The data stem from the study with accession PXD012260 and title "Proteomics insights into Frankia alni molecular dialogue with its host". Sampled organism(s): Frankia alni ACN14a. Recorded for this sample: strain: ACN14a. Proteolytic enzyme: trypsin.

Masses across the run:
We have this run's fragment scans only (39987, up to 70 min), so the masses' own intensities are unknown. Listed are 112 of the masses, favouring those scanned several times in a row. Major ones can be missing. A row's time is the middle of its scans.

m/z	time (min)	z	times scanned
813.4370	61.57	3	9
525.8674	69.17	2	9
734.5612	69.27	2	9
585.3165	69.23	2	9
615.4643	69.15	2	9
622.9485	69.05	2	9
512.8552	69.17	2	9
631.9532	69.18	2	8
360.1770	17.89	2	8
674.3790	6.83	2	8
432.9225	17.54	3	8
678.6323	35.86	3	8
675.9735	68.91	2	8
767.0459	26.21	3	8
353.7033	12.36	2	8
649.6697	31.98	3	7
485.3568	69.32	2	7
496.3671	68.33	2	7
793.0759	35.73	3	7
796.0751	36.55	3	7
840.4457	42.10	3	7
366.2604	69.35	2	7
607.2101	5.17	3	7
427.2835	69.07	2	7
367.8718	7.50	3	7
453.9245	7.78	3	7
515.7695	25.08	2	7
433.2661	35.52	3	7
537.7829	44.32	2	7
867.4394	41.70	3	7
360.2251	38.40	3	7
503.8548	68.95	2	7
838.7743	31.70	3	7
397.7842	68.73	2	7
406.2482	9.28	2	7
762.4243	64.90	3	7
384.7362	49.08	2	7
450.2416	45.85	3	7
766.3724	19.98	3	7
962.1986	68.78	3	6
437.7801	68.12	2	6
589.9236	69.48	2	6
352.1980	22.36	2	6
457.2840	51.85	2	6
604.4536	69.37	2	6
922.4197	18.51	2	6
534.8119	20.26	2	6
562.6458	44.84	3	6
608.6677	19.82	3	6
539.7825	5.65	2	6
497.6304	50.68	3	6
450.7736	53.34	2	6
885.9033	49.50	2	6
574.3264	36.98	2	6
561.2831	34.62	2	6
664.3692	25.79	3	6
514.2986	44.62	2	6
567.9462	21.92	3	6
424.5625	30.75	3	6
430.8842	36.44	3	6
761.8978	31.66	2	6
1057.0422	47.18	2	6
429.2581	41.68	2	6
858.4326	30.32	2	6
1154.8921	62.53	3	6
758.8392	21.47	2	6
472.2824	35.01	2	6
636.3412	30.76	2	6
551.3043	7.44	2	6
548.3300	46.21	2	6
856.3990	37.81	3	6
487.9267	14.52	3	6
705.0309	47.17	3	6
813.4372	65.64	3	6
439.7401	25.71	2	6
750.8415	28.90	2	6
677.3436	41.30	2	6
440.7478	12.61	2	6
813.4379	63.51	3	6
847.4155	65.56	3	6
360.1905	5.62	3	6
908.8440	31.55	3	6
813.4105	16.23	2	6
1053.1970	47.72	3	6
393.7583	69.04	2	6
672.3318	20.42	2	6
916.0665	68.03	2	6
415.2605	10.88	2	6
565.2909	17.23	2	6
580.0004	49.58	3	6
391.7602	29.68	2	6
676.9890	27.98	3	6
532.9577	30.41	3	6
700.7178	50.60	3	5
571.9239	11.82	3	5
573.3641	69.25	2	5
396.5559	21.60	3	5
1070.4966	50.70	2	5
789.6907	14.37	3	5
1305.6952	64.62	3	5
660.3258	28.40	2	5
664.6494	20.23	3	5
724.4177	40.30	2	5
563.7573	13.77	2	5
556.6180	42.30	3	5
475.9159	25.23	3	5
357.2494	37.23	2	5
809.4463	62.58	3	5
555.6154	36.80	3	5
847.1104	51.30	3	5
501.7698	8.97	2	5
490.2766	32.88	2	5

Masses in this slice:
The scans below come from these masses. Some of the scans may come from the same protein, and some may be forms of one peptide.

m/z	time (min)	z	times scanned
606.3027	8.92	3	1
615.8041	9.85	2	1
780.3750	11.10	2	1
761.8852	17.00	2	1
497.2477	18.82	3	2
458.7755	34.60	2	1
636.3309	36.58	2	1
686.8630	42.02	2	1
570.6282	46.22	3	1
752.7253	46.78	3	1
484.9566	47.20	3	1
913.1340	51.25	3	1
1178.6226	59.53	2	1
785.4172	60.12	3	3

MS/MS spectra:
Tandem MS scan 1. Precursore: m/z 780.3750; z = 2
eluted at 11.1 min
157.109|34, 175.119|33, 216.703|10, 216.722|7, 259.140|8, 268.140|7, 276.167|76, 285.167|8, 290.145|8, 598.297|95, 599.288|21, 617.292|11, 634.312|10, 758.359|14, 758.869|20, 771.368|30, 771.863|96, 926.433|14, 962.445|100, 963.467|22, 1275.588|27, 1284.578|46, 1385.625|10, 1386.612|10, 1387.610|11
Top candidate: RQPTDAAGETAGETR - 90%
Protein: Phosphatidylglycerol--prolipoprotein diacylglyceryl transferase (lgt, Q0RFY2)
Annotation:
157.109|34 = y1-H2O, 175.119|33 = y1, 216.703|10 = unknown, 216.722|7 = unknown, 259.140|8 = y2-NH3, 268.140|7 = b2-NH3, 276.167|76 = y2, 285.167|8 = b2, 290.145|8 = unknown, 598.297|95 = b5, 599.288|21 = unknown, 617.292|11 = y6-NH3, 634.312|10 = y6, 758.359|14 = unknown, 758.869|20 = unknown, 771.368|30 = parent-H2O++, 771.863|96 = parent-NH3++, 926.433|14 = b9, 962.445|100 = y10, 963.467|22 = unknown, 1275.588|27 = y13, 1284.578|46 = b13, 1385.625|10 = b14, 1386.612|10 = y14-NH3, 1387.610|11 = y14-NH3 M+1

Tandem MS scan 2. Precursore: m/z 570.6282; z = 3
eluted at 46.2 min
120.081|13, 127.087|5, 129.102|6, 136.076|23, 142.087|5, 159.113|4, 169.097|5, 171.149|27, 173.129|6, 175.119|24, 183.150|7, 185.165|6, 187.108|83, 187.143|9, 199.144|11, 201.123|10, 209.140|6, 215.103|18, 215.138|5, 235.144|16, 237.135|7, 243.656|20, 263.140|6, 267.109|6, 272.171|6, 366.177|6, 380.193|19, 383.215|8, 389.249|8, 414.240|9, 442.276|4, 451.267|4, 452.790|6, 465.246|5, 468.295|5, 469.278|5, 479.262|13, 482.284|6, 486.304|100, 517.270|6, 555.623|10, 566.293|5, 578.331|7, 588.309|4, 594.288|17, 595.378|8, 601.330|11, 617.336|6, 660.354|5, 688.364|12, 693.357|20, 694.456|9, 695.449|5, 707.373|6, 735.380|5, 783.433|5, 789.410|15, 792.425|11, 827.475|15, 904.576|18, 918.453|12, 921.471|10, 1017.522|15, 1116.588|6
Top candidate: DVLEHVVETSDPTLR - 99%
Protein: Membrane transport protein (Cation efflux) (FRAAL3261, Q0RKQ0)
Annotation:
120.081|13 = unknown, 127.087|5 = unknown, 129.102|6 = unknown, 136.076|23 = unknown, 142.087|5 = unknown, 159.113|4 = unknown, 169.097|5 = unknown, 171.149|27 = int. VV-CO, 173.129|6 = unknown, 175.119|24 = y1, 183.150|7 = unknown, 185.165|6 = unknown, 187.108|83 = a2, 187.143|9 = int. TL-CO, 199.144|11 = int. VV, 201.123|10 = unknown, 209.140|6 = int. HV-CO, 215.103|18 = b2, 215.138|5 = int. TL, 235.144|16 = y4-NH3++, 237.135|7 = int. HV, 243.656|20 = y4++, 263.140|6 = unknown, 267.109|6 = int. EH, 272.171|6 = unknown, 366.177|6 = int. EHV, 380.193|19 = int. LEH, 383.215|8 = unknown, 389.249|8 = y3, 414.240|9 = unknown, 442.276|4 = unknown, 451.267|4 = unknown, 452.790|6 = unknown, 465.246|5 = int. EHVV, 468.295|5 = y4-H2O, 469.278|5 = y4-NH3, 479.262|13 = int. VLEH, 482.284|6 = unknown, 486.304|100 = y4, 517.270|6 = unknown, 555.623|10 = unknown, 566.293|5 = a5, 578.331|7 = unknown, 588.309|4 = unknown, 594.288|17 = b5, 595.378|8 = unknown, 601.330|11 = y5, 617.336|6 = unknown, 660.354|5 = unknown, 688.364|12 = y6, 693.357|20 = b6, 694.456|9 = unknown, 695.449|5 = unknown, 707.373|6 = unknown, 735.380|5 = unknown, 783.433|5 = unknown, 789.410|15 = y7, 792.425|11 = b7, 827.475|15 = unknown, 904.576|18 = unknown, 918.453|12 = y8, 921.471|10 = b8, 1017.522|15 = y9, 1116.588|6 = y10

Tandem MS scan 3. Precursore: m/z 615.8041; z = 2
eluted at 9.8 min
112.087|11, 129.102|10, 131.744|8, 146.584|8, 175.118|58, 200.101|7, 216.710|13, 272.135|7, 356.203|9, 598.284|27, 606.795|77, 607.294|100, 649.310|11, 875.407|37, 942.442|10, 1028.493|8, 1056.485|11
Top candidate: QARPEAASMNR - 99%
Protein: Membrane transport protein (Cation efflux) (FRAAL3261, Q0RKQ0)
Annotation:
112.087|11 = imm R-NH3, 129.102|10 = unknown, 131.744|8 = unknown, 146.584|8 = unknown, 175.118|58 = y1, 200.101|7 = b2, 216.710|13 = unknown, 272.135|7 = y2-NH3, 356.203|9 = b3, 598.284|27 = unknown, 606.795|77 = parent-H2O++, 607.294|100 = parent-NH3++, 649.310|11 = y6, 875.407|37 = y8, 942.442|10 = b9, 1028.493|8 = a10, 1056.485|11 = b10

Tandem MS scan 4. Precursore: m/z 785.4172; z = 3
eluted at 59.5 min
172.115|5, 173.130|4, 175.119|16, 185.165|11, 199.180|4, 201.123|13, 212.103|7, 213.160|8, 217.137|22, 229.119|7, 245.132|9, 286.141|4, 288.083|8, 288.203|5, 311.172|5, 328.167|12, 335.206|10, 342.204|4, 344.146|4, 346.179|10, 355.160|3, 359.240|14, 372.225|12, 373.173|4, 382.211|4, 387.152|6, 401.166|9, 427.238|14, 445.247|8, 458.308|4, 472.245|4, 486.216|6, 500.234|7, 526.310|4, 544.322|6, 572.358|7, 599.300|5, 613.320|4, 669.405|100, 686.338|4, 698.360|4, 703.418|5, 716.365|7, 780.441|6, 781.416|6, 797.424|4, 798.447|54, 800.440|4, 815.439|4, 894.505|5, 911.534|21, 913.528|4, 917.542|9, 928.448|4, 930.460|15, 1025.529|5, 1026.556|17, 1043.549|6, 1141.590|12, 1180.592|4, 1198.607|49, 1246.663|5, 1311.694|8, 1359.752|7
Top candidate: MITVVGDVDLIGDDIEPNVALR - 99%
Protein: Membrane transport protein (Cation efflux) (FRAAL3261, Q0RKQ0)
Annotation:
172.115|5 = unknown, 173.130|4 = int. TV-CO, 175.119|16 = y1, 185.165|11 = unknown, 199.180|4 = unknown, 201.123|13 = int. TV, 212.103|7 = int. PN, 213.160|8 = unknown, 217.137|22 = a2, 229.119|7 = int. DL, 245.132|9 = b2, 286.141|4 = int. IGD, 288.083|8 = int. GDD, 288.203|5 = y2, 311.172|5 = int. PNV, 328.167|12 = b3-H2O, 335.206|10 = y6++, 342.204|4 = int. DLI, 344.146|4 = int. DDI, 346.179|10 = b3, 355.160|3 = unknown, 359.240|14 = y3, 372.225|12 = unknown, 373.173|4 = unknown, 382.211|4 = int. PNVA, 387.152|6 = int. GDVD, 401.166|9 = int. IGDD, 427.238|14 = b4-H2O, 445.247|8 = b4, 458.308|4 = y4, 472.245|4 = unknown, 486.216|6 = unknown, 500.234|7 = unknown, 526.310|4 = b5-H2O, 544.322|6 = b5, 572.358|7 = y5, 599.300|5 = unknown, 613.320|4 = unknown, 669.405|100 = y6, 686.338|4 = unknown, 698.360|4 = b7-H2O, 703.418|5 = unknown, 716.365|7 = b7, 780.441|6 = y7-H2O, 781.416|6 = y7-NH3, 797.424|4 = b8-H2O, 798.447|54 = y7, 800.440|4 = unknown, 815.439|4 = b8, 894.505|5 = y8-NH3, 911.534|21 = y8, 913.528|4 = unknown, 917.542|9 = unknown, 928.448|4 = unknown, 930.460|15 = b9, 1025.529|5 = b10-H2O, 1026.556|17 = y9, 1043.549|6 = b10, 1141.590|12 = y10, 1180.592|4 = y11-H2O, 1198.607|49 = y11, 1246.663|5 = unknown, 1311.694|8 = y12, 1359.752|7 = unknown

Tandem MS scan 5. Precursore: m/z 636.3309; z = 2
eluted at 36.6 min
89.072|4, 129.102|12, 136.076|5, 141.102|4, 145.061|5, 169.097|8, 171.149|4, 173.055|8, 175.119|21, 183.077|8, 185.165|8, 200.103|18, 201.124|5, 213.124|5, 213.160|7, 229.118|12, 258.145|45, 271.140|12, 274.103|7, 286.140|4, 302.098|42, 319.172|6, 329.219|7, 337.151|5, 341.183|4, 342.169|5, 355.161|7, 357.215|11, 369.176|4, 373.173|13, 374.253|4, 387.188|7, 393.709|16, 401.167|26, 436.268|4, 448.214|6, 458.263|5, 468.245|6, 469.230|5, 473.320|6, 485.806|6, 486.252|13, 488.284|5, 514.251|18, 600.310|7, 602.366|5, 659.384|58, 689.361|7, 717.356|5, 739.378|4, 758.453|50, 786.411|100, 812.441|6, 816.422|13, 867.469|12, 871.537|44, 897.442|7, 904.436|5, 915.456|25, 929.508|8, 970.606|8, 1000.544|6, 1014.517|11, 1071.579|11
Top candidate: SGLVEPGALESGR - 99%
Protein: Heme chaperone HemW (FRAAL2005, Q0RP79)
Annotation:
89.072|4 = unknown, 129.102|12 = unknown, 136.076|5 = unknown, 141.102|4 = unknown, 145.061|5 = b2, 169.097|8 = unknown, 171.149|4 = unknown, 173.055|8 = unknown, 175.119|21 = y1, 183.077|8 = unknown, 185.165|8 = unknown, 200.103|18 = unknown, 201.124|5 = unknown, 213.124|5 = unknown, 213.160|7 = unknown, 229.118|12 = unknown, 258.145|45 = b3, 271.140|12 = unknown, 274.103|7 = int. ESG, 286.140|4 = unknown, 302.098|42 = unknown, 319.172|6 = y3, 329.219|7 = a4, 337.151|5 = unknown, 341.183|4 = unknown, 342.169|5 = unknown, 355.161|7 = int. EPGA, 357.215|11 = b4, 369.176|4 = unknown, 373.173|13 = unknown, 374.253|4 = unknown, 387.188|7 = int. LESG, 393.709|16 = y8++, 401.167|26 = unknown, 436.268|4 = unknown, 448.214|6 = y4, 458.263|5 = a5, 468.245|6 = b5-H2O, 469.230|5 = unknown, 473.320|6 = unknown, 485.806|6 = unknown, 486.252|13 = b5, 488.284|5 = unknown, 514.251|18 = unknown, 600.310|7 = unknown, 602.366|5 = unknown, 659.384|58 = unknown, 689.361|7 = y7, 717.356|5 = unknown, 739.378|4 = unknown, 758.453|50 = unknown, 786.411|100 = y8, 812.441|6 = unknown, 816.422|13 = unknown, 867.469|12 = unknown, 871.537|44 = unknown, 897.442|7 = y9-H2O, 904.436|5 = unknown, 915.456|25 = y9, 929.508|8 = unknown, 970.606|8 = unknown, 1000.544|6 = unknown, 1014.517|11 = y10, 1071.579|11 = unknown

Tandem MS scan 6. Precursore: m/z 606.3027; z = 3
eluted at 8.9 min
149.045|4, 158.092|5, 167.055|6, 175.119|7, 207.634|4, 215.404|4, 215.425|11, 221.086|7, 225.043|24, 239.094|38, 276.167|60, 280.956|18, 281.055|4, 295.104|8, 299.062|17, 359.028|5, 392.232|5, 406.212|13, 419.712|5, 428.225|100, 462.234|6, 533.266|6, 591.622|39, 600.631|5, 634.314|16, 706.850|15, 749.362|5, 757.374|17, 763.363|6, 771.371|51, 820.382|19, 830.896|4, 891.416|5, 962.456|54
Relative to scan 1, this peptide measures about 257.15 Da heavier. Shared peaks include that scan's y1, y2, y6 and y10.
Top candidate: TRRQPTDAAGETAGETR - 99%
Protein: Phosphatidylglycerol--prolipoprotein diacylglyceryl transferase (lgt, Q0RFY2)
Annotation:
149.045|4 = unknown, 158.092|5 = y1-NH3, 167.055|6 = unknown, 175.119|7 = y1, 207.634|4 = b3++, 215.404|4 = unknown, 215.425|11 = unknown, 221.086|7 = unknown, 225.043|24 = unknown, 239.094|38 = unknown, 276.167|60 = y2, 280.956|18 = unknown, 281.055|4 = unknown, 295.104|8 = unknown, 299.062|17 = unknown, 359.028|5 = unknown, 392.232|5 = unknown, 406.212|13 = unknown, 419.712|5 = b7-NH3++, 428.225|100 = b7++, 462.234|6 = y4, 533.266|6 = y5, 591.622|39 = unknown, 600.631|5 = parent-NH3+++, 634.314|16 = y6, 706.850|15 = b14++, 749.362|5 = unknown, 757.374|17 = unknown, 763.363|6 = y7, 771.371|51 = b15++, 820.382|19 = y8, 830.896|4 = unknown, 891.416|5 = y9, 962.456|54 = y10

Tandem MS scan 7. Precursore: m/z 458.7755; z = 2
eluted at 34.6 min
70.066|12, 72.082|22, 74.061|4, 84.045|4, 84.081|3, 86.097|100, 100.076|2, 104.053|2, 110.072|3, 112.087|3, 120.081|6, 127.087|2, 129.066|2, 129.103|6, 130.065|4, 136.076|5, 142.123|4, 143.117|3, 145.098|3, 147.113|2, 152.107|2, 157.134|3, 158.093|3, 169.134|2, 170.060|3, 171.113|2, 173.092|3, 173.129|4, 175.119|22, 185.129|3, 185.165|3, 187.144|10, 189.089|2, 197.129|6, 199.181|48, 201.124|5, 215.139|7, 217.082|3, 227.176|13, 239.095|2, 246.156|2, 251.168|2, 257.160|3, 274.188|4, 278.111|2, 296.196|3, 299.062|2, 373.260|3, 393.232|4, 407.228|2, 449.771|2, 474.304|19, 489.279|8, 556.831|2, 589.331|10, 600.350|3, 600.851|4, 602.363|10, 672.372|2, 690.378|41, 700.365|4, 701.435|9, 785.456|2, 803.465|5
Top candidate: LLTDTVVR - 99%
Protein: Heme chaperone HemW (FRAAL2005, Q0RP79)
Annotation:
70.066|12 = unknown, 72.082|22 = imm V, 74.061|4 = imm T, 84.045|4 = unknown, 84.081|3 = unknown, 86.097|100 = imm L/I, 100.076|2 = unknown, 104.053|2 = unknown, 110.072|3 = unknown, 112.087|3 = imm R-NH3, 120.081|6 = unknown, 127.087|2 = unknown, 129.066|2 = unknown, 129.103|6 = unknown, 130.065|4 = unknown, 136.076|5 = unknown, 142.123|4 = unknown, 143.117|3 = unknown, 145.098|3 = unknown, 147.113|2 = unknown, 152.107|2 = unknown, 157.134|3 = unknown, 158.093|3 = y1-NH3, 169.134|2 = unknown, 170.060|3 = unknown, 171.113|2 = unknown, 173.092|3 = unknown, 173.129|4 = int. TV-CO, 175.119|22 = y1, 185.129|3 = unknown, 185.165|3 = unknown, 187.144|10 = int. LT-CO, 189.089|2 = int. TD-CO, 197.129|6 = int. LT-H2O, 199.181|48 = a2, 201.124|5 = int. TV, 215.139|7 = int. LT, 217.082|3 = int. TD, 227.176|13 = b2, 239.095|2 = unknown, 246.156|2 = unknown, 251.168|2 = unknown, 257.160|3 = y2-NH3, 274.188|4 = y2, 278.111|2 = unknown, 296.196|3 = unknown, 299.062|2 = unknown, 373.260|3 = y3, 393.232|4 = y7-H2O++, 407.228|2 = unknown, 449.771|2 = parent-H2O++, 474.304|19 = y4, 489.279|8 = unknown, 556.831|2 = unknown, 589.331|10 = y5, 600.350|3 = unknown, 600.851|4 = unknown, 602.363|10 = unknown, 672.372|2 = y6-H2O, 690.378|41 = y6, 700.365|4 = unknown, 701.435|9 = unknown, 785.456|2 = y7-H2O, 803.465|5 = y7

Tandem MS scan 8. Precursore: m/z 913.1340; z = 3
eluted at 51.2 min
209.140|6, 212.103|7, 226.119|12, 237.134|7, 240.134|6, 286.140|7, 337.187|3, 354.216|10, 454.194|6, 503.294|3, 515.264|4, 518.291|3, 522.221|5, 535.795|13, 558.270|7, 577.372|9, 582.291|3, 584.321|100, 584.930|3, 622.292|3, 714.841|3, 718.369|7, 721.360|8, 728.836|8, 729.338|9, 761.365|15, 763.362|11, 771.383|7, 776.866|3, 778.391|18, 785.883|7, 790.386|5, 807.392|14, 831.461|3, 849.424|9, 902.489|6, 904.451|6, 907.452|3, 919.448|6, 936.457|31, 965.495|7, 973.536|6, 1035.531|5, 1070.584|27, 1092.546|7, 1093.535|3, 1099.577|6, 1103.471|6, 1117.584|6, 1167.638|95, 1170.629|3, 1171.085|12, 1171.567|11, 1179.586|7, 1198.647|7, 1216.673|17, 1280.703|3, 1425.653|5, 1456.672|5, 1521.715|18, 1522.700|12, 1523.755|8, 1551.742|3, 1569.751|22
Top candidate: PQKPPDGSPPPDDGALPPAALAELTER selected as M+1 - 90%
Protein: Heme chaperone HemW (FRAAL2005, Q0RP79)
Annotation:
209.140|6 = unknown, 212.103|7 = unknown, 226.119|12 = b2, 237.134|7 = unknown, 240.134|6 = int. PAA, 286.140|7 = unknown, 337.187|3 = b3-NH3, 354.216|10 = b3, 454.194|6 = int. PPDGS, 503.294|3 = unknown, 515.264|4 = unknown, 518.291|3 = y4, 522.221|5 = int. PPPDD, 535.795|13 = y10++, 558.270|7 = unknown, 577.372|9 = unknown, 582.291|3 = unknown, 584.321|100 = y11++, 584.930|3 = unknown, 622.292|3 = unknown, 714.841|3 = unknown, 718.369|7 = y6, 721.360|8 = unknown, 728.836|8 = b15++, 729.338|9 = b15++ M+1, 761.365|15 = unknown, 763.362|11 = unknown, 771.383|7 = unknown, 776.866|3 = b16-NH3++, 778.391|18 = unknown, 785.883|7 = unknown, 790.386|5 = b8-NH3, 807.392|14 = b8, 831.461|3 = y7, 849.424|9 = unknown, 902.489|6 = y8, 904.451|6 = b9, 907.452|3 = unknown, 919.448|6 = unknown, 936.457|31 = unknown, 965.495|7 = y19++, 973.536|6 = y9, 1035.531|5 = unknown, 1070.584|27 = y10, 1092.546|7 = unknown, 1093.535|3 = unknown, 1099.577|6 = unknown, 1103.471|6 = unknown, 1117.584|6 = unknown, 1167.638|95 = y11, 1170.629|3 = unknown, 1171.085|12 = unknown, 1171.567|11 = unknown, 1179.586|7 = unknown, 1198.647|7 = unknown, 1216.673|17 = unknown, 1280.703|3 = y12, 1425.653|5 = unknown, 1456.672|5 = b15, 1521.715|18 = unknown, 1522.700|12 = unknown, 1523.755|8 = unknown, 1551.742|3 = b16-H2O, 1569.751|22 = b16

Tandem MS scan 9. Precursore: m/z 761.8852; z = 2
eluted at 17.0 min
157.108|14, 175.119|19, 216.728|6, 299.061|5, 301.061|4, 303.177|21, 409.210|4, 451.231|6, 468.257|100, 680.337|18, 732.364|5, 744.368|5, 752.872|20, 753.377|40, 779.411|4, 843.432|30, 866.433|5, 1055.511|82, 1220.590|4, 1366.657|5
Top candidate: RPVDPDVSPQEQR - 99%
Protein: Phosphatidylglycerol--prolipoprotein diacylglyceryl transferase (lgt, Q0RFY2)
Annotation:
157.108|14 = y1-H2O, 175.119|19 = y1, 216.728|6 = unknown, 299.061|5 = unknown, 301.061|4 = unknown, 303.177|21 = y2, 409.210|4 = int. PVDP, 451.231|6 = b4-NH3, 468.257|100 = b4, 680.337|18 = b6, 732.364|5 = unknown, 744.368|5 = y6, 752.872|20 = parent-H2O++, 753.377|40 = parent-NH3++, 779.411|4 = b7, 843.432|30 = y7, 866.433|5 = b8, 1055.511|82 = y9, 1220.590|4 = b11, 1366.657|5 = y12

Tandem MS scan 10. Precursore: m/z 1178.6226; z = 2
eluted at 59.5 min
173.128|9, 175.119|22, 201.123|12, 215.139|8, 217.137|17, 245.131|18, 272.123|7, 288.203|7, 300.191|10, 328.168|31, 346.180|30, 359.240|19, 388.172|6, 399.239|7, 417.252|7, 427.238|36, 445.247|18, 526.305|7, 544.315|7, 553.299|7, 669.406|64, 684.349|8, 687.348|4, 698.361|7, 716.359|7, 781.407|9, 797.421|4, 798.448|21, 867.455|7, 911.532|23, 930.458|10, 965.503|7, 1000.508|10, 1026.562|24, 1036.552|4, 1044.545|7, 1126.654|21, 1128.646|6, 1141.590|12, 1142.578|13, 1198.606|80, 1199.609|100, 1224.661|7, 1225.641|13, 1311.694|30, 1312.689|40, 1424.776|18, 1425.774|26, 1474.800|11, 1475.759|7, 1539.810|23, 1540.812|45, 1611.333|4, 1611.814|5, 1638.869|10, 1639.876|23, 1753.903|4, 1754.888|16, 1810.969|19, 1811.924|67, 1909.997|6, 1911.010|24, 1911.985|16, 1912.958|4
Top candidate: MITVVGDVDLIGDDIEPNVALR selected as M+2 - 99%
Protein: Membrane transport protein (Cation efflux) (FRAAL3261, Q0RKQ0)
Annotation:
173.128|9 = int. TV-CO, 175.119|22 = y1, 201.123|12 = int. TV, 215.139|8 = int. IT, 217.137|17 = a2, 245.131|18 = b2, 272.123|7 = int. VGD, 288.203|7 = y2, 300.191|10 = int. TVV, 328.168|31 = b3-H2O, 346.180|30 = b3, 359.240|19 = y3, 388.172|6 = unknown, 399.239|7 = unknown, 417.252|7 = a4, 427.238|36 = b4-H2O, 445.247|18 = b4, 526.305|7 = b5-H2O, 544.315|7 = b5, 553.299|7 = unknown, 669.406|64 = y6, 684.349|8 = unknown, 687.348|4 = unknown, 698.361|7 = b7-H2O, 716.359|7 = b7, 781.407|9 = unknown, 797.421|4 = b8-H2O, 798.448|21 = y7, 867.455|7 = unknown, 911.532|23 = y8, 930.458|10 = b9, 965.503|7 = unknown, 1000.508|10 = unknown, 1026.562|24 = y9, 1036.552|4 = unknown, 1044.545|7 = unknown, 1126.654|21 = unknown, 1128.646|6 = unknown, 1141.590|12 = y10, 1142.578|13 = unknown, 1198.606|80 = y11, 1199.609|100 = y11 M+1, 1224.661|7 = unknown, 1225.641|13 = unknown, 1311.694|30 = y12, 1312.689|40 = y12 M+1, 1424.776|18 = y13, 1425.774|26 = y13 M+1, 1474.800|11 = unknown, 1475.759|7 = unknown, 1539.810|23 = y14, 1540.812|45 = y14 M+1, 1611.333|4 = unknown, 1611.814|5 = unknown, 1638.869|10 = y15, 1639.876|23 = y15 M+1, 1753.903|4 = y16, 1754.888|16 = unknown, 1810.969|19 = unknown, 1811.924|67 = unknown, 1909.997|6 = y18, 1911.010|24 = y18 M+1, 1911.985|16 = unknown, 1912.958|4 = unknown

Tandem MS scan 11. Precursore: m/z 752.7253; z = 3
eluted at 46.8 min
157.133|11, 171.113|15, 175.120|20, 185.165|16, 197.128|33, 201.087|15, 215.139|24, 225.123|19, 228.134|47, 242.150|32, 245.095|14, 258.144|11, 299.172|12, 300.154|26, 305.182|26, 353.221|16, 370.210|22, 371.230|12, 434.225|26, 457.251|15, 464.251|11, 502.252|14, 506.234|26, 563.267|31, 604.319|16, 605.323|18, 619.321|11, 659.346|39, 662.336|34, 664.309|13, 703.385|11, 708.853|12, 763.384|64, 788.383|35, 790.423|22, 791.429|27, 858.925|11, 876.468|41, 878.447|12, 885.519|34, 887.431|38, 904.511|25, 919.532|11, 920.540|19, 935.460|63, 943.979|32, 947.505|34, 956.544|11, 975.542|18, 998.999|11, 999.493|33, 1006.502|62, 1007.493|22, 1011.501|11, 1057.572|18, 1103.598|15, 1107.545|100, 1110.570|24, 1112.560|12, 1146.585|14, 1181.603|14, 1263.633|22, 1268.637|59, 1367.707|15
Top candidate: AAVQLGPDHVSAYALTVEEGTK - 99%
Protein: Heme chaperone HemW (FRAAL2005, Q0RP79)
Annotation:
157.133|11 = unknown, 171.113|15 = int. AV, 175.120|20 = unknown, 185.165|16 = unknown, 197.128|33 = int. LT-H2O, 201.087|15 = unknown, 215.139|24 = int. LT, 225.123|19 = unknown, 228.134|47 = int. VQ, 242.150|32 = b3, 245.095|14 = unknown, 258.144|11 = int. VSA, 299.172|12 = int. AVQ, 300.154|26 = unknown, 305.182|26 = y3, 353.221|16 = unknown, 370.210|22 = b4, 371.230|12 = unknown, 434.225|26 = y4, 457.251|15 = unknown, 464.251|11 = unknown, 502.252|14 = unknown, 506.234|26 = unknown, 563.267|31 = y5, 604.319|16 = unknown, 605.323|18 = unknown, 619.321|11 = unknown, 659.346|39 = unknown, 662.336|34 = y6, 664.309|13 = unknown, 703.385|11 = unknown, 708.853|12 = unknown, 763.384|64 = y7, 788.383|35 = unknown, 790.423|22 = unknown, 791.429|27 = unknown, 858.925|11 = y16++, 876.468|41 = y8, 878.447|12 = unknown, 885.519|34 = unknown, 887.431|38 = y17++, 904.511|25 = unknown, 919.532|11 = unknown, 920.540|19 = unknown, 935.460|63 = y18-NH3++, 943.979|32 = y18++, 947.505|34 = y9, 956.544|11 = unknown, 975.542|18 = unknown, 998.999|11 = y19-H2O++, 999.493|33 = y19-NH3++, 1006.502|62 = unknown, 1007.493|22 = unknown, 1011.501|11 = unknown, 1057.572|18 = unknown, 1103.598|15 = unknown, 1107.545|100 = unknown, 1110.570|24 = y10, 1112.560|12 = unknown, 1146.585|14 = b12, 1181.603|14 = y11, 1263.633|22 = unknown, 1268.637|59 = y12, 1367.707|15 = y13
Probable second peptide in the scan: ELGVTAFEGAEVQR/2 at m/z 753.38, with y1 175.120, b3 300.154, y6 659.346, y9 1006.502, y10 1107.545, y12 1263.633

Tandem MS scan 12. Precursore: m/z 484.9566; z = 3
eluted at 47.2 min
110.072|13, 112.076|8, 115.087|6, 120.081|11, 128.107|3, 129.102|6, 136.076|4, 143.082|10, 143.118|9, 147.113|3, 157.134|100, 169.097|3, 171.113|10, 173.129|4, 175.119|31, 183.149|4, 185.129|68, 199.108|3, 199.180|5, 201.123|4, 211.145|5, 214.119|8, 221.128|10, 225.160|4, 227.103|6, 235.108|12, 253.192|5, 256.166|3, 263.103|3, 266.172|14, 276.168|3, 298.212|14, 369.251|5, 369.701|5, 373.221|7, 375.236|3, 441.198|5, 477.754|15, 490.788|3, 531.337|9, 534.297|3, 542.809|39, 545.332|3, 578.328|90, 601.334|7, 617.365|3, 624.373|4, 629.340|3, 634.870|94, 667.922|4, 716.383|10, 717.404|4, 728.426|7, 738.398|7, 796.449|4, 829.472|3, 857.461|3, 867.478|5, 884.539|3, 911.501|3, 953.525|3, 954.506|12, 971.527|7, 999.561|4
Top candidate: ALLALPEVDRVTR - 99%
Protein: Membrane transport protein (Cation efflux) (FRAAL3261, Q0RKQ0)
Annotation:
110.072|13 = unknown, 112.076|8 = unknown, 115.087|6 = unknown, 120.081|11 = unknown, 128.107|3 = unknown, 129.102|6 = unknown, 136.076|4 = unknown, 143.082|10 = unknown, 143.118|9 = unknown, 147.113|3 = unknown, 157.134|100 = a2, 169.097|3 = unknown, 171.113|10 = unknown, 173.129|4 = int. VT-CO, 175.119|31 = y1, 183.149|4 = int. LP-CO, 185.129|68 = b2, 199.108|3 = int. PE-CO, 199.180|5 = unknown, 201.123|4 = int. VT, 211.145|5 = int. LP, 214.119|8 = unknown, 221.128|10 = unknown, 225.160|4 = unknown, 227.103|6 = int. PE, 235.108|12 = unknown, 253.192|5 = unknown, 256.166|3 = unknown, 263.103|3 = unknown, 266.172|14 = y4++, 276.168|3 = y2, 298.212|14 = b3, 369.251|5 = b4, 369.701|5 = unknown, 373.221|7 = y6++, 375.236|3 = y3, 441.198|5 = int. PEVD, 477.754|15 = y8-NH3++, 490.788|3 = unknown, 531.337|9 = y4, 534.297|3 = y9-NH3++, 542.809|39 = y9++, 545.332|3 = unknown, 578.328|90 = y10++, 601.334|7 = unknown, 617.365|3 = unknown, 624.373|4 = unknown, 629.340|3 = y5-NH3, 634.870|94 = y11++, 667.922|4 = unknown, 716.383|10 = unknown, 717.404|4 = unknown, 728.426|7 = unknown, 738.398|7 = unknown, 796.449|4 = unknown, 829.472|3 = unknown, 857.461|3 = unknown, 867.478|5 = unknown, 884.539|3 = unknown, 911.501|3 = unknown, 953.525|3 = y8-H2O, 954.506|12 = y8-NH3, 971.527|7 = y8, 999.561|4 = unknown

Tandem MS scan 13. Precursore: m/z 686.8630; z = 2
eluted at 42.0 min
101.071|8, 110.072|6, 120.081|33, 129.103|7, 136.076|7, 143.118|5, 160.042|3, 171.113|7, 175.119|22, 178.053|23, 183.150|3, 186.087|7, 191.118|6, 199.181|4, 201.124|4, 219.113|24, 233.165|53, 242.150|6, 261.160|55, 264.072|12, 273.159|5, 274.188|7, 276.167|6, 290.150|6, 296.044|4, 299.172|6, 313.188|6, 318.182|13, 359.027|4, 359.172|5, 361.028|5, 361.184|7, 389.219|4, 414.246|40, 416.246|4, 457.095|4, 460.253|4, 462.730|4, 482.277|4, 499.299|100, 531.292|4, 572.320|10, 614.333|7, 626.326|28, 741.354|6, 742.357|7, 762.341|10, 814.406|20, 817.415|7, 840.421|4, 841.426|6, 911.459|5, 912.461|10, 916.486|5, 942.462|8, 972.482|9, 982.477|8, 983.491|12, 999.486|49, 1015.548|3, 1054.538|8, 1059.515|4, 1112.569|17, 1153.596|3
Top candidate: FLIGQEADPQVR - 99%
Protein: Membrane transport protein (Cation efflux) (FRAAL3261, Q0RKQ0)
Annotation:
101.071|8 = imm Q, 110.072|6 = unknown, 120.081|33 = imm F, 129.103|7 = unknown, 136.076|7 = unknown, 143.118|5 = int. IG-CO, 160.042|3 = unknown, 171.113|7 = int. IG, 175.119|22 = y1, 178.053|23 = unknown, 183.150|3 = unknown, 186.087|7 = int. GQ, 191.118|6 = unknown, 199.181|4 = unknown, 201.124|4 = unknown, 219.113|24 = unknown, 233.165|53 = a2, 242.150|6 = unknown, 261.160|55 = b2, 264.072|12 = unknown, 273.159|5 = unknown, 274.188|7 = y2, 276.167|6 = unknown, 290.150|6 = unknown, 296.044|4 = unknown, 299.172|6 = int. IGQ, 313.188|6 = unknown, 318.182|13 = unknown, 359.027|4 = unknown, 359.172|5 = unknown, 361.028|5 = unknown, 361.184|7 = unknown, 389.219|4 = unknown, 414.246|40 = unknown, 416.246|4 = unknown, 457.095|4 = unknown, 460.253|4 = unknown, 462.730|4 = y8-H2O++, 482.277|4 = y4-NH3, 499.299|100 = y4, 531.292|4 = unknown, 572.320|10 = unknown, 614.333|7 = unknown, 626.326|28 = unknown, 741.354|6 = unknown, 742.357|7 = unknown, 762.341|10 = unknown, 814.406|20 = y7, 817.415|7 = unknown, 840.421|4 = unknown, 841.426|6 = unknown, 911.459|5 = unknown, 912.461|10 = unknown, 916.486|5 = unknown, 942.462|8 = y8, 972.482|9 = unknown, 982.477|8 = unknown, 983.491|12 = unknown, 999.486|49 = y9, 1015.548|3 = unknown, 1054.538|8 = unknown, 1059.515|4 = unknown, 1112.569|17 = y10, 1153.596|3 = unknown
Probable second peptide in the scan: MVQVVGLAGAGDTR/2 at m/z 687.36, with y2 276.167, b6 614.333, y9 817.415, y10 916.486, y11 1015.548

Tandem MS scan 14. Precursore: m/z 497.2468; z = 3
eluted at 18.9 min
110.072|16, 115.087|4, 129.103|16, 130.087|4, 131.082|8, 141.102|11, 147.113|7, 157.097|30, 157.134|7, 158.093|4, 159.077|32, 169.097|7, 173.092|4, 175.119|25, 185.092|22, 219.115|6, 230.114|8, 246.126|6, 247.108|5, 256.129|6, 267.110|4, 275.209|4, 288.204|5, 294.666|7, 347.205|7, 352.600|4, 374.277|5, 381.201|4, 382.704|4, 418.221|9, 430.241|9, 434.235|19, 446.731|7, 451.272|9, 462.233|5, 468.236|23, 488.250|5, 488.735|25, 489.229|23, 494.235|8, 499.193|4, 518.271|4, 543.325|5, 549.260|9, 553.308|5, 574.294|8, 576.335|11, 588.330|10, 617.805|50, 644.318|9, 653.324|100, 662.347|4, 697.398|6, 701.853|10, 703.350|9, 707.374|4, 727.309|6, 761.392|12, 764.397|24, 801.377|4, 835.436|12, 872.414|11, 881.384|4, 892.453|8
Top candidate: SPASAREELDASTR - 99%
Protein: Heme chaperone HemW (FRAAL2005, Q0RP79)
Annotation:
110.072|16 = unknown, 115.087|4 = unknown, 129.103|16 = unknown, 130.087|4 = unknown, 131.082|8 = int. AS-CO, 141.102|11 = int. PA-CO, 147.113|7 = unknown, 157.097|30 = a2, 157.134|7 = unknown, 158.093|4 = y1-NH3, 159.077|32 = int. AS, 169.097|7 = int. PA, 173.092|4 = unknown, 175.119|25 = y1, 185.092|22 = b2, 219.115|6 = unknown, 230.114|8 = int. ASA, 246.126|6 = unknown, 247.108|5 = unknown, 256.129|6 = b3, 267.110|4 = unknown, 275.209|4 = unknown, 288.204|5 = unknown, 294.666|7 = unknown, 347.205|7 = unknown, 352.600|4 = unknown, 374.277|5 = unknown, 381.201|4 = unknown, 382.704|4 = unknown, 418.221|9 = unknown, 430.241|9 = unknown, 434.235|19 = y4, 446.731|7 = unknown, 451.272|9 = unknown, 462.233|5 = b9-H2O++, 468.236|23 = y13+++, 488.250|5 = unknown, 488.735|25 = unknown, 489.229|23 = unknown, 494.235|8 = unknown, 499.193|4 = unknown, 518.271|4 = unknown, 543.325|5 = unknown, 549.260|9 = y5, 553.308|5 = unknown, 574.294|8 = y10++, 576.335|11 = unknown, 588.330|10 = unknown, 617.805|50 = y11++, 644.318|9 = y12-H2O++, 653.324|100 = y12++, 662.347|4 = y6, 697.398|6 = unknown, 701.853|10 = y13++, 703.350|9 = unknown, 707.374|4 = unknown, 727.309|6 = unknown, 761.392|12 = unknown, 764.397|24 = unknown, 801.377|4 = unknown, 835.436|12 = unknown, 872.414|11 = unknown, 881.384|4 = unknown, 892.453|8 = unknown

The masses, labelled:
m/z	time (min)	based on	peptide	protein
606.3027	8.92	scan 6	TRRQPTDAAGETAGETR	lgt
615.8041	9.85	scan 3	QARPEAASMNR	Membrane transport protein (Cation efflux) (Q0RKQ0)
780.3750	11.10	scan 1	RQPTDAAGETAGETR	lgt
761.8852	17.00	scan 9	RPVDPDVSPQEQR	lgt
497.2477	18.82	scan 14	SPASAREELDASTR	Heme chaperone HemW (Q0RP79)
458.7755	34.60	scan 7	LLTDTVVR	Heme chaperone HemW (Q0RP79)
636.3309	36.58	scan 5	SGLVEPGALESGR	Heme chaperone HemW (Q0RP79)
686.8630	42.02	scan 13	FLIGQEADPQVR	Membrane transport protein (Cation efflux) (Q0RKQ0)
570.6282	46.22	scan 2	DVLEHVVETSDPTLR	Membrane transport protein (Cation efflux) (Q0RKQ0)
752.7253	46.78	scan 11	AAVQLGPDHVSAYALTVEEGTK	Heme chaperone HemW (Q0RP79)
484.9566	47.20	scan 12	ALLALPEVDRVTR	Membrane transport protein (Cation efflux) (Q0RKQ0)
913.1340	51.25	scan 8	PQKPPDGSPPPDDGALPPAALAELTER selected as M+1	Heme chaperone HemW (Q0RP79)
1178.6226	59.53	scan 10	MITVVGDVDLIGDDIEPNVALR selected as M+2	Membrane transport protein (Cation efflux) (Q0RKQ0)
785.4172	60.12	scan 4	MITVVGDVDLIGDDIEPNVALR	Membrane transport protein (Cation efflux) (Q0RKQ0)

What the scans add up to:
- Scans 1, 6 and 9: 3 peptides of Phosphatidylglycerol--prolipoprotein diacylglyceryl transferase (lgt, Q0RFY2). These scans cover residues 260-272 and 281-297 of its 377 residues.
- Scans 2, 3, 4, 10, 12 and 13: 5 peptides of Membrane transport protein (Cation efflux) (FRAAL3261, Q0RKQ0). These scans cover residues 165-190, 247-258, 264-276 and 286-307 of its 349 residues.
- Scans 5, 7, 8, 11 and 14: 5 peptides of Heme chaperone HemW (FRAAL2005, Q0RP79). These scans cover residues 2-28, 214-235, 331-344, 378-390 and 399-406 of its 411 residues.